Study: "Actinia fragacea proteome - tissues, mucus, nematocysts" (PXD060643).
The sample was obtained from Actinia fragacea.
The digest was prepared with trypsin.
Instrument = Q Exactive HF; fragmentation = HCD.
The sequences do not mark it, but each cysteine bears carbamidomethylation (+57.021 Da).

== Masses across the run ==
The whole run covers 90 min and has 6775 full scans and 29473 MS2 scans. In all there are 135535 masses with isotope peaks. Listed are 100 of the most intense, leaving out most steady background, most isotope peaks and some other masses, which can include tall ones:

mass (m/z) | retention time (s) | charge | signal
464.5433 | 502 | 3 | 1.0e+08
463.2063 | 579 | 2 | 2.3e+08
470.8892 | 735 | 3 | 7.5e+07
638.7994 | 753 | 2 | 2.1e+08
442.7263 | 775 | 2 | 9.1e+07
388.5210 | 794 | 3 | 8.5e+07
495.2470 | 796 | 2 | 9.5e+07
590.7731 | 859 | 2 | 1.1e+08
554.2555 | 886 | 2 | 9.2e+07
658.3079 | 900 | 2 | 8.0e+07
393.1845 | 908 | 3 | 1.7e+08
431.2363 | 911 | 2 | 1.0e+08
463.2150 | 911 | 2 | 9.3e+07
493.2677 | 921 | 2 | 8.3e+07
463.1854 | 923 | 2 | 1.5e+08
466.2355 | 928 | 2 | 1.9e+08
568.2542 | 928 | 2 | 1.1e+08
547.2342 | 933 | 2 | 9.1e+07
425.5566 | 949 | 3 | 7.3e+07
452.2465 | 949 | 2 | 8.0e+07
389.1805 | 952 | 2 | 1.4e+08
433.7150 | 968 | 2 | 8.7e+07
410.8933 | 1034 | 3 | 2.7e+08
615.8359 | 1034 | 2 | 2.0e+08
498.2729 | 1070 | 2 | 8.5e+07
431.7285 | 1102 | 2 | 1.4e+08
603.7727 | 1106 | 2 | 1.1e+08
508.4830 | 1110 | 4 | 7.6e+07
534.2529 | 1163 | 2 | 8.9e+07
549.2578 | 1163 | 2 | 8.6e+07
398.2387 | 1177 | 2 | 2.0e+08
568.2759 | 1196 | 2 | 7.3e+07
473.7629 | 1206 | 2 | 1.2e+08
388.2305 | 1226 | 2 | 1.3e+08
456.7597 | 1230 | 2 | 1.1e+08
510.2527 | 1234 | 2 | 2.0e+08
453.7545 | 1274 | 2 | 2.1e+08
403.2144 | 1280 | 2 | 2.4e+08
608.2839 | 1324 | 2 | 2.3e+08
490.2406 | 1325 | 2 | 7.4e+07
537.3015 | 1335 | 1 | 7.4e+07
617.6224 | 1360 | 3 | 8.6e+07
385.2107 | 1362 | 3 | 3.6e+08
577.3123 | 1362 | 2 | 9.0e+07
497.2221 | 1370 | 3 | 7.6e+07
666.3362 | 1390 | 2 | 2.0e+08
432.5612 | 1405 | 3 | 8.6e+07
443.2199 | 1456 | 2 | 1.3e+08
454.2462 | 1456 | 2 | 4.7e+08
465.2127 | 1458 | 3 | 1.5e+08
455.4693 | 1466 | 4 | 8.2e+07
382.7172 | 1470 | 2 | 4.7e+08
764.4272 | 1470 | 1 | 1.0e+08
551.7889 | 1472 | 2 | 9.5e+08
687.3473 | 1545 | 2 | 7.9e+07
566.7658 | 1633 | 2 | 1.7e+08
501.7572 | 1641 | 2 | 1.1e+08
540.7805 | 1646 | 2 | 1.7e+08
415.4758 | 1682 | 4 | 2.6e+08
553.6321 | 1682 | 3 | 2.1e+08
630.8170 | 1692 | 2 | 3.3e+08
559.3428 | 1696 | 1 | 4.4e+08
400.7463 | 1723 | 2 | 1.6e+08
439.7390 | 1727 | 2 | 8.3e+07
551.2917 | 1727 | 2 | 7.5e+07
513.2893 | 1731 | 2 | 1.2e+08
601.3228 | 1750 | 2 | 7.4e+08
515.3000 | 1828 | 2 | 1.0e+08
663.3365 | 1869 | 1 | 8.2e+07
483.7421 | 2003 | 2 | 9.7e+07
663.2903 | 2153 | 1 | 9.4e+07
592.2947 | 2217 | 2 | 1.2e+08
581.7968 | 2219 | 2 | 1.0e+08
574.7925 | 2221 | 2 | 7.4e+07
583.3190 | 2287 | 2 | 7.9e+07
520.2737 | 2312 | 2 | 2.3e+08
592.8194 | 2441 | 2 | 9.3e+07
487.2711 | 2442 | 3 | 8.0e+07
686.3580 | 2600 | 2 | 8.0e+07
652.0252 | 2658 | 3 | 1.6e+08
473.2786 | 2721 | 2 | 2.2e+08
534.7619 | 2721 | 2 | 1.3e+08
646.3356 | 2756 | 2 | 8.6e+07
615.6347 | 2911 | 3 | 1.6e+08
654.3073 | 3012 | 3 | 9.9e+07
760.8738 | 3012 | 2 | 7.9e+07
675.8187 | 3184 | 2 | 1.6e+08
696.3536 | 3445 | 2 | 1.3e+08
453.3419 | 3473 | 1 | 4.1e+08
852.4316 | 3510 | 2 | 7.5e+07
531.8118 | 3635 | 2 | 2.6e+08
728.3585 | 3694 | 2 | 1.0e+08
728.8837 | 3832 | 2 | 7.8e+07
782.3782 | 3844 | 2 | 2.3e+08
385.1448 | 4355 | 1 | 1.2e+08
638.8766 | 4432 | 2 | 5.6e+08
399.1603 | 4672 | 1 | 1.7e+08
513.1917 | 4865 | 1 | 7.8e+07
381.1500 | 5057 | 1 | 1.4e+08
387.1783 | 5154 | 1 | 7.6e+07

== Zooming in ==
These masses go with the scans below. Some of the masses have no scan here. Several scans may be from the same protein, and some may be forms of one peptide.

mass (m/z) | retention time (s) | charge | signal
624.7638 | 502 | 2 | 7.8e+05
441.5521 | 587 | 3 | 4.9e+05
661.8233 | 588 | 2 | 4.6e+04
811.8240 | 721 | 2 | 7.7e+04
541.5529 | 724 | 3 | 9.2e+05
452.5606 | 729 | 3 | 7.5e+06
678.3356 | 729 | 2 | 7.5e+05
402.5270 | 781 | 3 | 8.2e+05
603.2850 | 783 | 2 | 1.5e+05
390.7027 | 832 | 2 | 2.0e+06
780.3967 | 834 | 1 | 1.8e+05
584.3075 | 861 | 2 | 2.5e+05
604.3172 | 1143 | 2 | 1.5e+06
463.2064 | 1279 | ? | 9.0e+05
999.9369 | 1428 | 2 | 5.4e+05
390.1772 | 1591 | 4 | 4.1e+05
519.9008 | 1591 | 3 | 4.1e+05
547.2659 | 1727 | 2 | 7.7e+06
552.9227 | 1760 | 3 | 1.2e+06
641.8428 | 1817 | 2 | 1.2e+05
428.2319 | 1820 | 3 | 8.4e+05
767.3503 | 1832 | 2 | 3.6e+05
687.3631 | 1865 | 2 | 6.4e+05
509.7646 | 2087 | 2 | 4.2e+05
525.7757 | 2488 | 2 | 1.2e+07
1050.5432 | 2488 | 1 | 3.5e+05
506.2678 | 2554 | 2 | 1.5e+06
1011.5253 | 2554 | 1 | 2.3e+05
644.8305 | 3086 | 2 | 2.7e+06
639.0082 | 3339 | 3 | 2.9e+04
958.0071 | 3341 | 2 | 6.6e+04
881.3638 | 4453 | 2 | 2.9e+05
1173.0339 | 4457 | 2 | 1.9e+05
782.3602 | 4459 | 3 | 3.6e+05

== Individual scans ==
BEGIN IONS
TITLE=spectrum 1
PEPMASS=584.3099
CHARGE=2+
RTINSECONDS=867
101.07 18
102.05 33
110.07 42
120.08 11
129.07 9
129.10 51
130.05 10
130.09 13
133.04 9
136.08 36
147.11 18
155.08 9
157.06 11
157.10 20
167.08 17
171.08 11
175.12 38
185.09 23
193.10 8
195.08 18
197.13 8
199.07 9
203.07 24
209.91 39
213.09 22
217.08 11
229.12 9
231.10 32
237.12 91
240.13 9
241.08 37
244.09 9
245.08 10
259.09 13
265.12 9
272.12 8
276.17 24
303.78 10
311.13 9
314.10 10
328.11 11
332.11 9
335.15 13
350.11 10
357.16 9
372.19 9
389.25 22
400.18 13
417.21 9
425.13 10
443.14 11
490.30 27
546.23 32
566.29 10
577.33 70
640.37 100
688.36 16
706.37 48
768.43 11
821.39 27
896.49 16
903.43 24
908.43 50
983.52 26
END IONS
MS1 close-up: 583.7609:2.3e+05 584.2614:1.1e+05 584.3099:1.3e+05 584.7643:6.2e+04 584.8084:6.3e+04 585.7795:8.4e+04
Matches:
  SPSGAQPAPTVR - 65%
Fragment assignments:
- y6, 640.37
- y1, 175.12
- y10, 983.52
- b2, 185.09
- a2, 157.10
- immonium Q, 101.07
- b2-H2O, 167.08
- y9, 896.49
- b5, 400.18
- y7, 768.43
- b4-H2O, 311.13
- a5, 372.19
- b3, 272.12

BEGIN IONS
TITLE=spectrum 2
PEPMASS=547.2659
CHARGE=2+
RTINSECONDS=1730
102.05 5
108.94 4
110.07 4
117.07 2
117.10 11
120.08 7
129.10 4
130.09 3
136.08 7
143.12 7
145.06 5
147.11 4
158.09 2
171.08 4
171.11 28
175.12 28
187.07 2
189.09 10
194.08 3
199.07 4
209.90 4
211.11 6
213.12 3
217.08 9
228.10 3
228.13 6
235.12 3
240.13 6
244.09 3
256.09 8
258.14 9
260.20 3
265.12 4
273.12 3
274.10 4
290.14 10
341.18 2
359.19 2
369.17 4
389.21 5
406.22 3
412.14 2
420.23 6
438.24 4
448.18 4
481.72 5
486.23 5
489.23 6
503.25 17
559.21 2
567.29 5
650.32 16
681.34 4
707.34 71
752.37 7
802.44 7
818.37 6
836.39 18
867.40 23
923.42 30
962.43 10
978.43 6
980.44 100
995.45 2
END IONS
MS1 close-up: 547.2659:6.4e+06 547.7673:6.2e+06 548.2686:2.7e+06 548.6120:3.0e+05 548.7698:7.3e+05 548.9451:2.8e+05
Matches:
  IGSEGFNVDR - 99%
Fragment assignments:
- y9, 980.44
- y6, 707.34
- y8, 923.42
- b2, 171.11
- y1, 175.12
- y7, 836.39
- y4, 503.25
- y5, 650.32
- y2, 290.14
- y9-H2O, 962.43
- internal-SE-CO, 189.09
- internal-SE, 217.08
- b3, 258.14
- internal-GSE-H2O, 256.09
- immonium F, 120.08
- a2, 143.12
- b3-H2O, 240.13
- y7-H2O, 818.37
- y3, 389.21
- internal-GS, 145.06
- immonium E, 102.05
- y9-H2O²⁺, 481.72
- y4-NH3, 486.23
- internal-EGFN, 448.18
- internal-GSE, 274.10
- b4-H2O, 369.17
- internal-SE-H2O, 199.07
- y2-NH3, 273.12
- internal-GS-CO, 117.07
- internal-EG, 187.07
- y1-NH3, 158.09

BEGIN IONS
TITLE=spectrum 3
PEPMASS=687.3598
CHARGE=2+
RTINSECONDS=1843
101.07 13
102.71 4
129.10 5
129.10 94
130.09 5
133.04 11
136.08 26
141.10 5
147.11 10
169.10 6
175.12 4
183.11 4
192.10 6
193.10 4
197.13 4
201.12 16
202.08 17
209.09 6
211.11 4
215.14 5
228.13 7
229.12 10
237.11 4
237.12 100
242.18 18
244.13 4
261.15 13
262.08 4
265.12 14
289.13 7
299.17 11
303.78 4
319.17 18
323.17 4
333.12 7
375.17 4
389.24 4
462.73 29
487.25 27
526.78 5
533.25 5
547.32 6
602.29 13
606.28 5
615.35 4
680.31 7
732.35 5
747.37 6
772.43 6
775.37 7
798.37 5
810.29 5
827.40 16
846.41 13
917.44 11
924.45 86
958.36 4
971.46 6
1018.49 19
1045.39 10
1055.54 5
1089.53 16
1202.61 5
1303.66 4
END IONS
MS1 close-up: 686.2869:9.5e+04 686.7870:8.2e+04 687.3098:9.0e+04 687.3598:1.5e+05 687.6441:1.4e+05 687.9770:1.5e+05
Matches:
  [Gln->pyro-Glu]-QPIKPPQPADGSR - 99%
Fragment assignments:
- y9, 924.45
- y9²⁺, 462.73
- y3, 319.17
- y8, 827.40
- y6, 602.29
- immonium Q, 101.07
- b5, 547.32
- b7, 772.43
- b2, 209.09
- y10²⁺, 526.78
- b10, 1055.54
- internal-PPQPAD, 606.28
- y1, 175.12
- internal-PPQ, 323.17
Apparently also in the isolation window: TYGNMCTLTTAACKPENK (3+, m/z 687.31): y1 147.11, y2 261.15, b2 265.12, y4 487.25, y5 615.35, y6 775.37, y7 846.41, y8 917.44, y9 1018.49

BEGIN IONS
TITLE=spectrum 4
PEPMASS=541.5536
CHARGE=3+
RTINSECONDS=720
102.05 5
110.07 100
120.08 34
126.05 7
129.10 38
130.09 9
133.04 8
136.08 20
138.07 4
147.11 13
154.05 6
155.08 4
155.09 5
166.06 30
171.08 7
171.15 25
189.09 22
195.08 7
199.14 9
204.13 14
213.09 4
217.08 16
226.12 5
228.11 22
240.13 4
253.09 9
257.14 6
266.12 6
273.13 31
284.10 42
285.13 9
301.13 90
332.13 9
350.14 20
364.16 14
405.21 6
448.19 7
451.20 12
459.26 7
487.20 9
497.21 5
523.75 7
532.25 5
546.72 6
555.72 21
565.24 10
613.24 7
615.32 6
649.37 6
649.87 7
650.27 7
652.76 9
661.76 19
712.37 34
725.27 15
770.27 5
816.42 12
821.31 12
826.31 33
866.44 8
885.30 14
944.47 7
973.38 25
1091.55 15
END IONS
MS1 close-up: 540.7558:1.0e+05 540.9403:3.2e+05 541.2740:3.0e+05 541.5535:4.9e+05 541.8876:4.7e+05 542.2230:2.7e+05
Matches:
  YHPDHFTCNSCGK - 99%
Fragment assignments:
- immonium H, 110.07
- b2, 301.13
- y1-H2O, 129.10
- immonium F, 120.08
- y7, 826.31
- a2, 273.13
- y8, 973.38
- y9²⁺, 555.72
- immonium Y, 136.08
- internal-HPD, 350.14
- y11²⁺, 661.76
- y6, 725.27
- y2, 204.13
- y3, 364.16
- y1, 147.11
- y4, 451.20
- y5, 565.24
- y8²⁺, 487.20
- y1-NH3, 130.09
- y11-H2O²⁺, 652.76
- internal-HF, 285.13
- internal-DH, 253.09
- immonium C(cam), 133.04
- b5, 650.27
- y10²⁺, 613.24
- internal-HF-CO, 257.14
- y9-H2O²⁺, 546.72
- internal-PDHF, 497.21
- internal-PD, 213.09

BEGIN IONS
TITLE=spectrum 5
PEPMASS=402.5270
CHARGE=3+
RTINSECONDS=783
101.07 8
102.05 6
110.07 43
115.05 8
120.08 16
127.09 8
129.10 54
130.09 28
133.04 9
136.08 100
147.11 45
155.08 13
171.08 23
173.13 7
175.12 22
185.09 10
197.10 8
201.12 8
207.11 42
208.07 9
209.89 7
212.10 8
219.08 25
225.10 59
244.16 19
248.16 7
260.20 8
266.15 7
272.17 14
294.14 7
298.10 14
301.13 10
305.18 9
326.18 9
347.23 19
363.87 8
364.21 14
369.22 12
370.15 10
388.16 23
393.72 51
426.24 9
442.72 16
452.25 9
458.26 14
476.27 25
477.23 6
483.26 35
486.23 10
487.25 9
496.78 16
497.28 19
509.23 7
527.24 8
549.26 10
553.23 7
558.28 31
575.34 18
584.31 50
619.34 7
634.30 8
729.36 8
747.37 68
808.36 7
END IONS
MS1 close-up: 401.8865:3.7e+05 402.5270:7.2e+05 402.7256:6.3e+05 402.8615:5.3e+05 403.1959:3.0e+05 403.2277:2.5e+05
Matches:
  AYSHYTGGPPR - 99%
Fragment assignments:
- immonium Y, 136.08
- y7, 747.37
- y6, 584.31
- immonium H, 110.07
- a2, 207.11
- y5, 483.26
- internal-YSH, 388.16
- y1, 175.12
- y8²⁺, 442.72
- y2, 272.17
- y3, 369.22
- internal-YSH-H2O, 370.15
- y9²⁺, 486.23
- y4, 426.24
- y7-H2O, 729.36
- internal-GGP, 212.10
- a3, 294.14
- y9-H2O²⁺, 477.23

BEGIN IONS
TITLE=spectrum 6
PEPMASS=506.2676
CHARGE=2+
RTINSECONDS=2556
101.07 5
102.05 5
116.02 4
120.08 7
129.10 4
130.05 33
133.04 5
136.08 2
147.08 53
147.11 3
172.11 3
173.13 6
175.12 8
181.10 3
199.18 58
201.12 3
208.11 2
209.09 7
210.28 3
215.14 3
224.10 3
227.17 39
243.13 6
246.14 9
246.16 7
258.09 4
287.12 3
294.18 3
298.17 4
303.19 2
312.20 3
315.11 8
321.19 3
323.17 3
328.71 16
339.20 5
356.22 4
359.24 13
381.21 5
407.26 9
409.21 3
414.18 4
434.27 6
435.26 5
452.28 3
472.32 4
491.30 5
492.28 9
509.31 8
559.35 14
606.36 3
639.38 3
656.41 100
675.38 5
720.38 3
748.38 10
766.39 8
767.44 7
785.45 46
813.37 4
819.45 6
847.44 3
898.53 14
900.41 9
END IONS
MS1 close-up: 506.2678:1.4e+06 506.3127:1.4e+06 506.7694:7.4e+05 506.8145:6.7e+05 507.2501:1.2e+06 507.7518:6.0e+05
Matches:
  QPIIGPCVQ - 99%
Fragment assignments:
- y1, 147.08
- y1-NH3, 130.05
- b7-H2O, 748.38
- y2, 246.14
- b5-NH3, 492.28
- internal-GPC, 315.11
- b7, 766.39
- b5, 509.31
- b2-NH3, 209.09
- b4-H2O, 434.27
- b3, 339.20
- immonium C(cam), 133.04
- b5-H2O, 491.30
- a1, 101.07
- b4-NH3, 435.26
- internal-GPCV, 414.18
- b4, 452.28
- b6, 606.36
- b3-H2O, 321.19
- b8-H2O, 847.44
- b2-H2O, 208.11

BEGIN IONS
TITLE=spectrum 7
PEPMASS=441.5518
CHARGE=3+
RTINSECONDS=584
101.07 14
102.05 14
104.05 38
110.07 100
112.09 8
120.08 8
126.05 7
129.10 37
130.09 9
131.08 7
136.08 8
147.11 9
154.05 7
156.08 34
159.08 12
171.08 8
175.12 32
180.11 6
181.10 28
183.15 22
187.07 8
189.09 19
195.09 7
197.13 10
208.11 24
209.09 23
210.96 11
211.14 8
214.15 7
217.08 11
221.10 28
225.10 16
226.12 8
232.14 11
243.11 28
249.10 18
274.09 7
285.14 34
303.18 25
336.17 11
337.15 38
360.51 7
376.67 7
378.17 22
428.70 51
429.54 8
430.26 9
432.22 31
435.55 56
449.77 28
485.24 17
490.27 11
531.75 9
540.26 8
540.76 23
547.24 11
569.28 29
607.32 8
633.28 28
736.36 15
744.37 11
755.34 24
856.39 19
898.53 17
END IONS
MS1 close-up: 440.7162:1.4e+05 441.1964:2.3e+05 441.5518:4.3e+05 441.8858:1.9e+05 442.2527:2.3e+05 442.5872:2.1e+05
Matches:
  QPQLTGEHEQR - 99%
Fragment assignments:
- immonium H, 110.07
- parent-H2O³⁺, 435.55
- y7²⁺, 428.70
- b3-NH3, 337.15
- y4²⁺, 285.14
- y1, 175.12
- y3, 432.22
- y4, 569.28
- y2, 303.18
- y6, 755.34
- b2-H2O, 208.11
- b2-NH3, 209.09
- y9-NH3²⁺, 540.76
- y6²⁺, 378.17
- y7, 856.39
- y8²⁺, 485.24
- b7-H2O, 736.36
- a1, 101.07
- immonium E, 102.05
- internal-TG, 159.08
- b3-H2O, 336.17
- b2, 226.12
- y9-H2O²⁺, 540.26
- internal-GE, 187.07
- immonium R-NH3, 112.09
- b6-H2O, 607.32
- internal-TG-CO, 131.08

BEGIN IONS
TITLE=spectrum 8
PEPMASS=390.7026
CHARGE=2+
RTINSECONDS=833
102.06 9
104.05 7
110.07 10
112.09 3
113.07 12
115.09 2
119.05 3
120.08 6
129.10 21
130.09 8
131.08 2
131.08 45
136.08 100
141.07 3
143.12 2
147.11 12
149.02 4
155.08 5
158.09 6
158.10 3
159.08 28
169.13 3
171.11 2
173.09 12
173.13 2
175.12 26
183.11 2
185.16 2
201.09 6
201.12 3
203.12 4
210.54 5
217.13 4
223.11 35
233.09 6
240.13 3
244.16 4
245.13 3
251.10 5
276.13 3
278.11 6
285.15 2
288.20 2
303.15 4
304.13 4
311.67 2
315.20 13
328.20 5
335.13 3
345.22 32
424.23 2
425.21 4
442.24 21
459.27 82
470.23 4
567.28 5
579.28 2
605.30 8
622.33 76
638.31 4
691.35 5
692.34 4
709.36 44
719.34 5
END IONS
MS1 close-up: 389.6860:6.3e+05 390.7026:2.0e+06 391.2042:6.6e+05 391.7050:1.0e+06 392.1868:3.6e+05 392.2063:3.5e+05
Matches:
  ASYNGLR - 99%
Fragment assignments:
- immonium Y, 136.08
- y4, 459.27
- y5, 622.33
- a2, 131.08
- y6, 709.36
- internal-SY-CO, 223.11
- y3, 345.22
- b2, 159.08
- y1, 175.12
- y4-NH3, 442.24
- y5-NH3, 605.30
- internal-SY-H2O, 233.09
- internal-YN, 278.11
- y1-NH3, 158.09
- internal-SY, 251.10
- y3-NH3, 328.20
- y6-H2O, 691.35
- y5-NH3²⁺, 303.15
- y6-NH3, 692.34
- b3-H2O, 304.13
- internal-YNG, 335.13
- b2-H2O, 141.07
- immonium R-NH3, 112.09
- y5²⁺, 311.67
- y2, 288.20
- internal-NGL, 285.15
- internal-GL, 171.11
- internal-GL-CO, 143.12

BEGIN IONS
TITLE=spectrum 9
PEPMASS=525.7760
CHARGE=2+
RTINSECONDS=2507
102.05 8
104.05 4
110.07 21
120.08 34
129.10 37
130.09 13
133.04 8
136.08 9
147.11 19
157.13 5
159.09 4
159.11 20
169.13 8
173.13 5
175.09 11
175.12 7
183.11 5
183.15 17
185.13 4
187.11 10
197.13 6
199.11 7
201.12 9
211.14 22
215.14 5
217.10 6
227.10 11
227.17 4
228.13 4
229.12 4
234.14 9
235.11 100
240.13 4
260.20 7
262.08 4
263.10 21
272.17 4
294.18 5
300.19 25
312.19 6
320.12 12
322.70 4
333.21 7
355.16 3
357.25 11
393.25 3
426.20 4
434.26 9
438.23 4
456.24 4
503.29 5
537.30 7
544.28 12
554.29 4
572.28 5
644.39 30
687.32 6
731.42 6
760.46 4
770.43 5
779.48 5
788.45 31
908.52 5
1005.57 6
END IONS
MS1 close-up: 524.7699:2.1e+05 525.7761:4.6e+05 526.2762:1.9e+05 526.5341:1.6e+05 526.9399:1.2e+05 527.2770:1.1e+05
Matches:
  DFGSPLTVSK - 99%
Fragment assignments:
- a2, 235.11
- y1-H2O, 129.10
- immonium F, 120.08
- y8, 788.45
- y6, 644.39
- internal-PL, 211.14
- b2, 263.10
- internal-VS-CO, 159.11
- y1, 147.11
- internal-PL-CO, 183.15
- y1-NH3, 130.09
- b3, 320.12
- internal-VS, 187.11
- y4, 434.26
- internal-TV, 201.12
- y2, 234.14
- y3, 333.21
- internal-LT-H2O, 197.13
- y7, 731.42
- internal-PLT, 312.19
- internal-PLT-H2O, 294.18
- internal-LT, 215.14
- y8-H2O, 770.43
- internal-TV-CO, 173.13
- internal-TV-H2O, 183.11
- y6²⁺, 322.70

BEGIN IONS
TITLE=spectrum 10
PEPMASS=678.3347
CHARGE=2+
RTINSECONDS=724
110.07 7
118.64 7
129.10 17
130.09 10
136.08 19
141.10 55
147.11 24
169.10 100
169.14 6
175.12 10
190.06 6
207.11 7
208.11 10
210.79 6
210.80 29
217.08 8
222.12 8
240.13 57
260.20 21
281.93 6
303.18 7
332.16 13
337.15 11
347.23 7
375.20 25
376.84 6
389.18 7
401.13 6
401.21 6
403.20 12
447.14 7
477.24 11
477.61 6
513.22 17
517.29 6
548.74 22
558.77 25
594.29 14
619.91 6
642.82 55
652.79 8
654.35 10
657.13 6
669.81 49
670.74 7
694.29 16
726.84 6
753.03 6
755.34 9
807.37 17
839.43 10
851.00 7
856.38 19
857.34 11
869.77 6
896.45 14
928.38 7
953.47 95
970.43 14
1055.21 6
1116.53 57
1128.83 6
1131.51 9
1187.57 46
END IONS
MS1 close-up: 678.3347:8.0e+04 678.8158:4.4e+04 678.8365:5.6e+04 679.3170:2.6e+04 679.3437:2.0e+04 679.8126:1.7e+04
Matches:
  APAYGGGQHQEIK - 99%
Fragment assignments:
- b2, 169.10
- y9, 953.47
- y10, 1116.53
- b3, 240.13
- a2, 141.10
- y12²⁺, 642.82
- y11, 1187.57
- y10²⁺, 558.77
- a4, 375.20
- y1, 147.11
- b11²⁺, 548.74
- y2, 260.20
- immonium Y, 136.08
- y1-H2O, 129.10
- y8, 896.45
- y11²⁺, 594.29
- internal-PAY, 332.16
- b4, 403.20
- y9²⁺, 477.24
- y1-NH3, 130.09
- y5, 654.35
- y7, 839.43
- b3-H2O, 222.12
- immonium H, 110.07
- internal-PAYG, 389.18
- y4, 517.29

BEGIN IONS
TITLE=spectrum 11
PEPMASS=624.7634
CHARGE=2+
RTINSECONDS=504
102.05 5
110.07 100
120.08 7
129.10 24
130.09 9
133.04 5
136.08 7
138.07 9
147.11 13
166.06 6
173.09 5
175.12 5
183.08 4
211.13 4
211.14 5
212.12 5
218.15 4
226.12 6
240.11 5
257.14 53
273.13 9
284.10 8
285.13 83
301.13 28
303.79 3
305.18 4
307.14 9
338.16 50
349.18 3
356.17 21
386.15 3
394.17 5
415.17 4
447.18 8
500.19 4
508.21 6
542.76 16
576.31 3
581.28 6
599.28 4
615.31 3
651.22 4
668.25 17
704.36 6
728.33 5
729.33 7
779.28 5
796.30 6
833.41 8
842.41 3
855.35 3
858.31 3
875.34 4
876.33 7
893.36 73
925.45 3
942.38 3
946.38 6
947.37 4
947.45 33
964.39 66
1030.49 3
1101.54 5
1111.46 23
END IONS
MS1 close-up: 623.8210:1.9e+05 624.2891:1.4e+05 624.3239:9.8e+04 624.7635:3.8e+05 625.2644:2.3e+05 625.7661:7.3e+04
Matches:
  HFAPQCNSCK - 99%
Fragment assignments:
- immonium H, 110.07
- b2, 285.13
- y7, 893.36
- y8, 964.39
- a2, 257.14
- b3-H2O, 338.16
- y1-H2O, 129.10
- y9, 1111.46
- b3, 356.17
- y5, 668.25
- y1, 147.11
- y1-NH3, 130.09
- y2, 307.14
- y7²⁺, 447.18
- y7-NH3, 876.33
- immonium F, 120.08
- y4, 508.21
- y6, 796.30
- internal-PQ, 226.12
- b5, 581.28
- y8-H2O, 946.38
- y3, 394.17
- y6-NH3, 779.28
- immonium C(cam), 133.04
- y8-NH3, 947.37
- y5-NH3, 651.22
- internal-PQCN, 500.19
- b8, 942.38
- b7, 855.35
- internal-PQC, 386.15

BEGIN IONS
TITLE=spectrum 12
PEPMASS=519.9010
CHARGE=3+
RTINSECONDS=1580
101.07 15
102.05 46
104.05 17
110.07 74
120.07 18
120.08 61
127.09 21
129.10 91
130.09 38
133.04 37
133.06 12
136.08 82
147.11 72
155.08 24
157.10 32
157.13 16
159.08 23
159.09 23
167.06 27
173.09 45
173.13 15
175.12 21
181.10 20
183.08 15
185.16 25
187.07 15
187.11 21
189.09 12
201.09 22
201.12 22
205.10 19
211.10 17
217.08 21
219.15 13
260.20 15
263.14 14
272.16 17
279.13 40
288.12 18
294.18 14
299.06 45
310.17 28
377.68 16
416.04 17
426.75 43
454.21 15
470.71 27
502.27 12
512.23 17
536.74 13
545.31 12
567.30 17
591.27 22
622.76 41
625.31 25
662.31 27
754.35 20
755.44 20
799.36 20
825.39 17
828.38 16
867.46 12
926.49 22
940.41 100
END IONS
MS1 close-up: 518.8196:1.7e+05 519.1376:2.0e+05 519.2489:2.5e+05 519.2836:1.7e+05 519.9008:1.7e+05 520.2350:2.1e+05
Matches:
  EAIGDSWHAHCFK - 99%
Fragment assignments:
- y1-H2O, 129.10
- immonium H, 110.07
- y1, 147.11
- immonium F, 120.08
- a1, 102.05
- a2, 173.09
- y10²⁺, 622.76
- y1-NH3, 130.09
- immonium C(cam), 133.04
- y5, 662.31
- immonium W, 159.09
- b2, 201.09
- y4, 591.27
- y6, 799.36
- y3, 454.21
- b2-H2O, 183.08
- y2, 294.18
- y8²⁺, 536.74

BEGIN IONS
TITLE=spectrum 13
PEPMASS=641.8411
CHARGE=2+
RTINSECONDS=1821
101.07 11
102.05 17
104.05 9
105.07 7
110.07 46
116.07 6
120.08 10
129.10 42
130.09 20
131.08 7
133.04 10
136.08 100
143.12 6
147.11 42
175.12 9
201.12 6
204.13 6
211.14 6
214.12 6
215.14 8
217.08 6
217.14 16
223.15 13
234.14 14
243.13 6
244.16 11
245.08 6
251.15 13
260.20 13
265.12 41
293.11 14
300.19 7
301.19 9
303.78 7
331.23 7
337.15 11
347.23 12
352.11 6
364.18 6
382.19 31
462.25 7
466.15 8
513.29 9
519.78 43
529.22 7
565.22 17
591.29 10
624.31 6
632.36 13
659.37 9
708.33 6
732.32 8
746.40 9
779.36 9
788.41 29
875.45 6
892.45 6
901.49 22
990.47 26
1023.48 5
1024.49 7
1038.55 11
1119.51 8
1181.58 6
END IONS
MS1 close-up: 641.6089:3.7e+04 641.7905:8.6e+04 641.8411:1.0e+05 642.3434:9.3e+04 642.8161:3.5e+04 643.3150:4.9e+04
Matches:
  MIHIEAQEAIK - 99%
Fragment assignments:
- immonium H, 110.07
- y9²⁺, 519.78
- y1, 147.11
- y1-H2O, 129.10
- b3, 382.19
- y7, 788.41
- y8, 901.49
- y1-NH3, 130.09
- immonium E, 102.05
- a2, 217.14
- y2, 260.20
- immonium Q, 101.07
- y9, 1038.55
- y6, 659.37
- immonium M, 104.05
- y3, 331.23
- b3-H2O, 364.18
- b5, 624.31
- b9, 1023.48

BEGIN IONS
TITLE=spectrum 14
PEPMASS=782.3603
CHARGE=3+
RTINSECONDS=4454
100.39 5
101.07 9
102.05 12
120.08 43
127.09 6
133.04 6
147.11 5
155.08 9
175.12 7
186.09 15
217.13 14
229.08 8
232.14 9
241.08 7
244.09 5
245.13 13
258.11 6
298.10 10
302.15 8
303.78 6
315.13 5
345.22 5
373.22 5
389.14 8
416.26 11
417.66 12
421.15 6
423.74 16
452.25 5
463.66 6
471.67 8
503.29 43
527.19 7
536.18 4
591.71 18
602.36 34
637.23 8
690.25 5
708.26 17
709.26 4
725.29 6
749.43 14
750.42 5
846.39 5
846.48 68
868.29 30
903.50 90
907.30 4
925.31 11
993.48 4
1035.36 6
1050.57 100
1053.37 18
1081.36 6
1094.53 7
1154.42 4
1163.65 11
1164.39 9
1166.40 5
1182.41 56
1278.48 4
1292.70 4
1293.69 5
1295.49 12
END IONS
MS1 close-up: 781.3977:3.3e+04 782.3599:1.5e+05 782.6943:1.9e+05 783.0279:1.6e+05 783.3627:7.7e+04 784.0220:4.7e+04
Matches:
  TPYCDACGQEIFGPFVSAIGR - 99%
Fragment assignments:
- y10, 1050.57
- y9, 903.50
- y8, 846.48
- b10, 1182.41
- immonium F, 120.08
- y5, 503.29
- y6, 602.36
- b7, 868.29
- b9, 1053.37
- b6, 708.26
- y8²⁺, 423.74
- internal-GQ, 186.09
- y7, 749.43
- internal-PF-CO, 217.13
- internal-PF, 245.13
- immonium E, 102.05
- b11, 1295.49
- y4, 416.26
- b8, 925.31
- y11, 1163.65
- internal-GP, 155.08
- y2, 232.14
- immonium Q, 101.07
- b10-H2O, 1164.39
- b5, 637.23
- internal-FGP, 302.15
- y1, 175.12
- immonium C(cam), 133.04
- b9-H2O, 1035.36
- internal-GP-CO, 127.09
- internal-PYC, 421.15
- internal-QE, 258.11
- y9²⁺, 452.25
- b6-H2O, 690.25
- y3, 345.22
- internal-GQE, 315.13
- y12 iso1, 1293.69
- b11-NH3, 1278.48
- a10, 1154.42
- y12, 1292.70
- internal-PYCD, 536.18
- b8-H2O, 907.30

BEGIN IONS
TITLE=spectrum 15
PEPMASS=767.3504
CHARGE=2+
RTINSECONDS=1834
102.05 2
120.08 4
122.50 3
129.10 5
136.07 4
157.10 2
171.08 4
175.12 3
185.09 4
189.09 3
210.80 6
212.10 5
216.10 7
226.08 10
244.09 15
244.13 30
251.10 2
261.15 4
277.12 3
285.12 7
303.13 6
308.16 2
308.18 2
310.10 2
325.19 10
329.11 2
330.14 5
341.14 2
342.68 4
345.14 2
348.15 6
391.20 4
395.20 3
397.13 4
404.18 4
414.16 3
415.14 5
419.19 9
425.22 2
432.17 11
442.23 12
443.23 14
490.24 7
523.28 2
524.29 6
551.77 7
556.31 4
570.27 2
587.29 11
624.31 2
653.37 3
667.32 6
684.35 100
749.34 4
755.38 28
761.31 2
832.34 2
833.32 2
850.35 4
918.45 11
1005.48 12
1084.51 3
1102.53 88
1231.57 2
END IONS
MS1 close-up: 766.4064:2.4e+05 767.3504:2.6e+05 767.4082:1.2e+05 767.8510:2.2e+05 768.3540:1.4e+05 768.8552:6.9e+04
Matches:
  STNEPSYAPPPMSR - 99%
Fragment assignments:
- y6, 684.35
- y10, 1102.53
- y7, 755.38
- internal-NE, 244.09
- y9, 1005.48
- y5, 587.29
- b4, 432.17
- y8, 918.45
- internal-NE-H2O, 226.08
- internal-PSYA, 419.19
- b3-H2O, 285.12
- y10²⁺, 551.77
- internal-TN, 216.10
- y4, 490.24
- internal-PSY, 348.15
- b3, 303.13
- y6-NH3, 667.32
- b4-NH3, 415.14
- internal-PSY-H2O, 330.14
- b8, 850.35
- a4, 404.18
- internal-PS, 185.09
- b2-H2O, 171.08
- immonium Y, 136.07
- y1, 175.12
- b4-H2O, 414.16
- b2, 189.09
- y11, 1231.57
- internal-NEP, 341.14
- internal-PS-CO, 157.10
- b8-NH3, 833.32
- internal-TNE, 345.14
- b7-H2O, 761.31
- internal-SY, 251.10
- y5-NH3, 570.27
- immonium E, 102.05
- b8-H2O, 832.34

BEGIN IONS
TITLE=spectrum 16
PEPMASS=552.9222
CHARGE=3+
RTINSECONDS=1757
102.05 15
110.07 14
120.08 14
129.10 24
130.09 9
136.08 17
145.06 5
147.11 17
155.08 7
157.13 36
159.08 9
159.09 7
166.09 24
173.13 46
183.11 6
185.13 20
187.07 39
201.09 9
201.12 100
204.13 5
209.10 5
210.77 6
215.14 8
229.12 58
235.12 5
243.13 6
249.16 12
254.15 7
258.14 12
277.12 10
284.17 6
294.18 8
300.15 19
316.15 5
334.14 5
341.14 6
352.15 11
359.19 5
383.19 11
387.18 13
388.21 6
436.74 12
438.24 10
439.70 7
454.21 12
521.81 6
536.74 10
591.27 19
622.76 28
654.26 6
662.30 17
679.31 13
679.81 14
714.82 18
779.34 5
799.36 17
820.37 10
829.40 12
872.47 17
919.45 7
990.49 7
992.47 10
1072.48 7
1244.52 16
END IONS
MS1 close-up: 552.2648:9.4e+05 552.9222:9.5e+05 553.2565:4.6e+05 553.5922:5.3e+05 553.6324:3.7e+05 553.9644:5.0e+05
Compared with scan 12, the neutral mass is about 99.06 Da heavier. Recurring here: that scan's y1, y2, y3, y4, y5, y6, y8²⁺ and y10²⁺. Shifted by that mass: scan 12's b2 to 300.15 (b3 here).
Matches:
  VEAIGDSWHAHCFK - 99%
Fragment assignments:
- a2, 201.12
- b2, 229.12
- internal-AI-CO, 157.13
- y10²⁺, 622.76
- y1-H2O, 129.10
- internal-AI, 185.13
- y4, 591.27
- b3, 300.15
- y12²⁺, 714.82
- y5, 662.30
- y6, 799.36
- y1, 147.11
- y10, 1244.52
- immonium E, 102.05
- immonium F, 120.08
- immonium H, 110.07
- y11²⁺ iso1, 679.81
- y11²⁺, 679.31
- y3, 454.21
- y8²⁺, 536.74
- internal-EA, 201.09
- y1-NH3, 130.09
- y2, 294.18
- immonium W, 159.09
- y8, 1072.48
- internal-HA, 209.10
- y13²⁺, 779.34

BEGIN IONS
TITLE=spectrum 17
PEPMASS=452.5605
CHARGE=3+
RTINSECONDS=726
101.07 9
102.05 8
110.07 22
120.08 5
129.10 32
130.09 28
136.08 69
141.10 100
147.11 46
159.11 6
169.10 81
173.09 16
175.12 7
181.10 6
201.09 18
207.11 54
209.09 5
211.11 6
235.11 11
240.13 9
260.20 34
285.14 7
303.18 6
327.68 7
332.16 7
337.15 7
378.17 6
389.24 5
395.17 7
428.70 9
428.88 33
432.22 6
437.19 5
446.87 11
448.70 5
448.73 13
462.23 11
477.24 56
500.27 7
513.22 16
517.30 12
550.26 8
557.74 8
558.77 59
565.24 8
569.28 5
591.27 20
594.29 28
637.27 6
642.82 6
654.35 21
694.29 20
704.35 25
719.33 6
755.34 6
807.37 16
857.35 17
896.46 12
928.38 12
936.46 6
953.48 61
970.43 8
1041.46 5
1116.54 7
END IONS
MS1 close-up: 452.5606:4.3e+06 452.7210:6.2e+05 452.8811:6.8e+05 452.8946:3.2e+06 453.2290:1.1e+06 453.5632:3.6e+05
Same neutral mass as scan 10, in a different charge state and at about the same time. Shared peaks include scan 10's y5, y8, y9, y9²⁺, y10, y10²⁺, y11²⁺ and y12²⁺.
Matches:
  APAYGGGQHQEIK - 99%
Fragment assignments:
- a2, 141.10
- b2, 169.10
- immonium Y, 136.08
- y9, 953.48
- y10²⁺, 558.77
- y9²⁺, 477.24
- internal-AY-CO, 207.11
- y1, 147.11
- y2, 260.20
- y12³⁺, 428.88
- y1-H2O, 129.10
- y1-NH3, 130.09
- y11²⁺, 594.29
- immonium H, 110.07
- y5, 654.35
- y8²⁺, 448.73
- y8, 896.46
- y4, 517.30
- internal-AY, 235.11
- b3, 240.13
- immonium Q, 101.07
- y10-NH3²⁺, 550.26
- immonium E, 102.05
- internal-PAY, 332.16
- y10, 1116.54
- y4-NH3, 500.27
- y5²⁺, 327.68
- internal-HQE, 395.17
- y12²⁺, 642.82
- y3, 389.24

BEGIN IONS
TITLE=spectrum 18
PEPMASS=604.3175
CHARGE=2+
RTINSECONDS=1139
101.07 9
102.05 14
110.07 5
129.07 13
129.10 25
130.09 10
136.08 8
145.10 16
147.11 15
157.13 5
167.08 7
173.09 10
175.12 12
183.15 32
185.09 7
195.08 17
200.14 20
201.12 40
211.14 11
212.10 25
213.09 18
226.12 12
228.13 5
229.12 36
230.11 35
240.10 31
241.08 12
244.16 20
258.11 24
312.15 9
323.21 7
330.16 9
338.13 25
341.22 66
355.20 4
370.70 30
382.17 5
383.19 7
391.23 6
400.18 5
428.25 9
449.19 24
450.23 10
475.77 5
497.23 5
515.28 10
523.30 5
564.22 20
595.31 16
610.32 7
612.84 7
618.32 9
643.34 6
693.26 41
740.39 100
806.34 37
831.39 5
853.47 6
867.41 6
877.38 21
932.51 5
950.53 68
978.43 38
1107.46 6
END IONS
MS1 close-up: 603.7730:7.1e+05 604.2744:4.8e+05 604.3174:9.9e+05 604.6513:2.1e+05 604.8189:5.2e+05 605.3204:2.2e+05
Matches:
  QEPLPQSSPPK - 99%
Fragment assignments:
- y7, 740.39
- y9, 950.53
- y3, 341.22
- a2, 230.11
- internal-PL-CO, 183.15
- b2-H2O, 240.10
- y7²⁺, 370.70
- b3-NH3, 338.13
- y1-H2O, 129.10
- b2, 258.11
- y2, 244.16
- parent-H2O²⁺, 595.31
- y1, 147.11
- immonium E, 102.05
- b2-NH3, 241.08
- internal-PQ, 226.12
- internal-PL, 211.14
- y5, 515.28
- b4-H2O, 450.23
- y1-NH3, 130.09
- a1, 101.07
- y4, 428.25
- internal-SP-H2O, 167.08
- y3-H2O, 323.21
- internal-PLPQSS, 610.32
- internal-SP, 185.09
- y8, 853.47
- b8, 867.41
- y6, 643.34
- internal-PQSS, 400.18
- y9-H2O, 932.51
- y9²⁺, 475.77
- internal-PQSSP, 497.23

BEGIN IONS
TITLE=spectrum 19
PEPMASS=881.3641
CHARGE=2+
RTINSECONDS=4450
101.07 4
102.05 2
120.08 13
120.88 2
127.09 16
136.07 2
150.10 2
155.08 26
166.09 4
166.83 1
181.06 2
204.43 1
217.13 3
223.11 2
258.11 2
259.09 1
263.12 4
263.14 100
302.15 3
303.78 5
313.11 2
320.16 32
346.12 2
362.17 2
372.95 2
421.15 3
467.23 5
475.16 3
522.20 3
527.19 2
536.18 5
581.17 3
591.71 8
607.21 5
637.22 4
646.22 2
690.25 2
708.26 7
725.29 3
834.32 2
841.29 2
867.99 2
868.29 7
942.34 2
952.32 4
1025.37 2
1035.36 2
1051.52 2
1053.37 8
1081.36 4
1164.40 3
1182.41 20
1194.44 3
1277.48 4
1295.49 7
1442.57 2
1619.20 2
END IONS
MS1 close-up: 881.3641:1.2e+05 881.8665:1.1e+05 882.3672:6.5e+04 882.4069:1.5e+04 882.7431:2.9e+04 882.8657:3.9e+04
Compared with scan 14, this peptide measures about 583.35 Da lighter. Shared peaks include scan 14's b5, b6, b7, b9, b10 and b11. Moved by the same mass: scan 14's y7 to 166.09 (y1 here), y8 to 263.14 (y2 here), y9 to 320.16 (y3 here), y10 to 467.23 (y4 here).
Matches:
  TPYCDACGQEIFGPF - 99%
Fragment assignments:
- y2, 263.14
- y3, 320.16
- internal-GP, 155.08
- b10, 1182.41
- internal-GP-CO, 127.09
- immonium F, 120.08
- b9, 1053.37
- b6, 708.26
- b11, 1295.49
- b7, 868.29
- y4, 467.23
- internal-PYCD, 536.18
- internal-PYCDA, 607.21
- b5, 637.22
- immonium Q, 101.07
- y1, 166.09
- b11-H2O, 1277.48
- b10-H2O, 1164.40
- internal-PYC, 421.15
- y3-H2O, 302.15
- internal-CGQE, 475.16
- b4, 522.20
- b12, 1442.57
- immonium E, 102.05
- b6-H2O, 690.25
- internal-CGQ, 346.12
- immonium Y, 136.07
- internal-QE, 258.11
- b9-H2O, 1035.36
- b3, 362.17

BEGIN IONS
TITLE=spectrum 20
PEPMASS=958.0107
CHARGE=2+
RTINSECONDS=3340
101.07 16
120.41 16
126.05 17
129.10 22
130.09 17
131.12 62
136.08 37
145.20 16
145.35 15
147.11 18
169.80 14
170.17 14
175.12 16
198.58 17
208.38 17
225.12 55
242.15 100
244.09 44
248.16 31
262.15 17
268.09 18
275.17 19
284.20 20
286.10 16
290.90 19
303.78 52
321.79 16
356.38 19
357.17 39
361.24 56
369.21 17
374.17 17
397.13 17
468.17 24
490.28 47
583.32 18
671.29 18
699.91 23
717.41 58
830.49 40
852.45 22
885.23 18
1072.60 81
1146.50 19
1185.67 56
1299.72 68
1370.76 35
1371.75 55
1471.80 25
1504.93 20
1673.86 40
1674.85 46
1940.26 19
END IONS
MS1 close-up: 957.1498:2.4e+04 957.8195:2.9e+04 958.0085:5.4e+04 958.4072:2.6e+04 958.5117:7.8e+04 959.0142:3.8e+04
Matches:
  LQDSTANLNQLNLELTK - 99%
Fragment assignments:
- b2, 242.15
- y9, 1072.60
- y11, 1299.72
- y6, 717.41
- y10, 1185.67
- y3, 361.24
- b2-NH3, 225.12
- y4, 490.28
- internal-QD, 244.09
- y15, 1673.86
- y7, 830.49
- b3, 357.17
- y12, 1370.76
- y2, 248.16
- y13, 1471.80
- y1-H2O, 129.10
- y1, 147.11
- y1-NH3, 130.09
- immonium Q, 101.07

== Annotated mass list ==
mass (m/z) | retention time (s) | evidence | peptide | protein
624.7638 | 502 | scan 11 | HFAPQCNSCK | PDZ and LIM domain protein 5-like isoform X2 (A0A6P8J3P7)
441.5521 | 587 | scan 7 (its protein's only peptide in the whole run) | QPQLTGEHEQR | Uncharacterized protein LOC116301201 isoform X1 (A0A6P8IGX7) (rests on one peptide)
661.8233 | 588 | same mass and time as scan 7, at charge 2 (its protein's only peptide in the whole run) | QPQLTGEHEQR | Uncharacterized protein LOC116301201 isoform X1 (A0A6P8IGX7) (rests on one peptide)
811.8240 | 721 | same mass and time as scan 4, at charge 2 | YHPDHFTCNSCGK | PDZ and LIM domain protein 5-like isoform X2 (A0A6P8J3P7)
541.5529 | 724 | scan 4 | YHPDHFTCNSCGK | PDZ and LIM domain protein 5-like isoform X2 (A0A6P8J3P7)
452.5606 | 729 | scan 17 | APAYGGGQHQEIK | PDZ and LIM domain protein 5-like isoform X2 (A0A6P8J3P7)
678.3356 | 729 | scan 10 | APAYGGGQHQEIK | PDZ and LIM domain protein 5-like isoform X2 (A0A6P8J3P7)
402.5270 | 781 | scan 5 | AYSHYTGGPPR | PDZ and LIM domain protein 5-like isoform X2 (A0A6P8J3P7)
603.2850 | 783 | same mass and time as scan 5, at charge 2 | AYSHYTGGPPR | PDZ and LIM domain protein 5-like isoform X2 (A0A6P8J3P7)
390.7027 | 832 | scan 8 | ASYNGLR | PDZ and LIM domain protein 5-like isoform X2 (A0A6P8J3P7)
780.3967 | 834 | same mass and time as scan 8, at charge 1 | ASYNGLR | PDZ and LIM domain protein 5-like isoform X2 (A0A6P8J3P7)
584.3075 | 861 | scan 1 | SPSGAQPAPTVR (uncertain) | PDZ and LIM domain protein 5-like isoform X2 (A0A6P8J3P7), if the peptide is right
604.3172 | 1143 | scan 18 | QEPLPQSSPPK | PDZ and LIM domain protein 5-like isoform X2 (A0A6P8J3P7)
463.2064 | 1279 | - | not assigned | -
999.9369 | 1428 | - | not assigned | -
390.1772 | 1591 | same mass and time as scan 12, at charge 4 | EAIGDSWHAHCFK | PDZ and LIM domain protein 5-like isoform X2 (A0A6P8J3P7)
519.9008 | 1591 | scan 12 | EAIGDSWHAHCFK | PDZ and LIM domain protein 5-like isoform X2 (A0A6P8J3P7)
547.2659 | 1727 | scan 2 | IGSEGFNVDR | PDZ and LIM domain protein 5-like isoform X2 (A0A6P8J3P7)
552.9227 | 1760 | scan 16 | VEAIGDSWHAHCFK | PDZ and LIM domain protein 5-like isoform X2 (A0A6P8J3P7)
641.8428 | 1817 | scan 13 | MIHIEAQEAIK | PDZ and LIM domain protein 5-like isoform X2 (A0A6P8J3P7)
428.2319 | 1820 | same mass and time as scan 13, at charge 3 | MIHIEAQEAIK | PDZ and LIM domain protein 5-like isoform X2 (A0A6P8J3P7)
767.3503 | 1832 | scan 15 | STNEPSYAPPPMSR | PDZ and LIM domain protein 5-like isoform X2 (A0A6P8J3P7)
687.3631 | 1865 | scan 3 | [Gln->pyro-Glu]-QPIKPPQPADGSR | PDZ and LIM domain protein 5-like isoform X2 (A0A6P8J3P7)
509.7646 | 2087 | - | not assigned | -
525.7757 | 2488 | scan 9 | DFGSPLTVSK | PDZ and LIM domain protein 5-like isoform X2 (A0A6P8J3P7)
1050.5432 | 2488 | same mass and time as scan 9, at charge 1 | DFGSPLTVSK | PDZ and LIM domain protein 5-like isoform X2 (A0A6P8J3P7)
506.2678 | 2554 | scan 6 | QPIIGPCVQ | PDZ and LIM domain protein 5-like isoform X2 (A0A6P8J3P7)
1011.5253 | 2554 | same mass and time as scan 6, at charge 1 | QPIIGPCVQ | PDZ and LIM domain protein 5-like isoform X2 (A0A6P8J3P7)
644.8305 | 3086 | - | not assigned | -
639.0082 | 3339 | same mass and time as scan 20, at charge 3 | LQDSTANLNQLNLELTK | Uncharacterized protein LOC116300603 (A0A6P8ICM1)
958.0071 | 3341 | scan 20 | LQDSTANLNQLNLELTK | Uncharacterized protein LOC116300603 (A0A6P8ICM1)
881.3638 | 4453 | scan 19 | TPYCDACGQEIFGPF | PDZ and LIM domain protein 5-like isoform X2 (A0A6P8J3P7)
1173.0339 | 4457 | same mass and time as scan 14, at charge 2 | TPYCDACGQEIFGPFVSAIGR | PDZ and LIM domain protein 5-like isoform X2 (A0A6P8J3P7)
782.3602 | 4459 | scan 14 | TPYCDACGQEIFGPFVSAIGR | PDZ and LIM domain protein 5-like isoform X2 (A0A6P8J3P7)

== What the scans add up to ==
- Scans 2, 3, 4, 5, 6, 8, 9, 10, 11, 12, 13, 14, 15, 16, 17, 18 and 19: 16 peptides of PDZ and LIM domain protein 5-like isoform X2 (LOC116308055, A0A6P8J3P7, Actinia tenebrosa). These scans cover residues 27-36, 43-49, 65-75, 162-172, 319-332, 347-357, 383-395, 397-430, 467-485, 491-503, 505-514 and 545-558 of its 586 residues. Scan 1 may belong here too.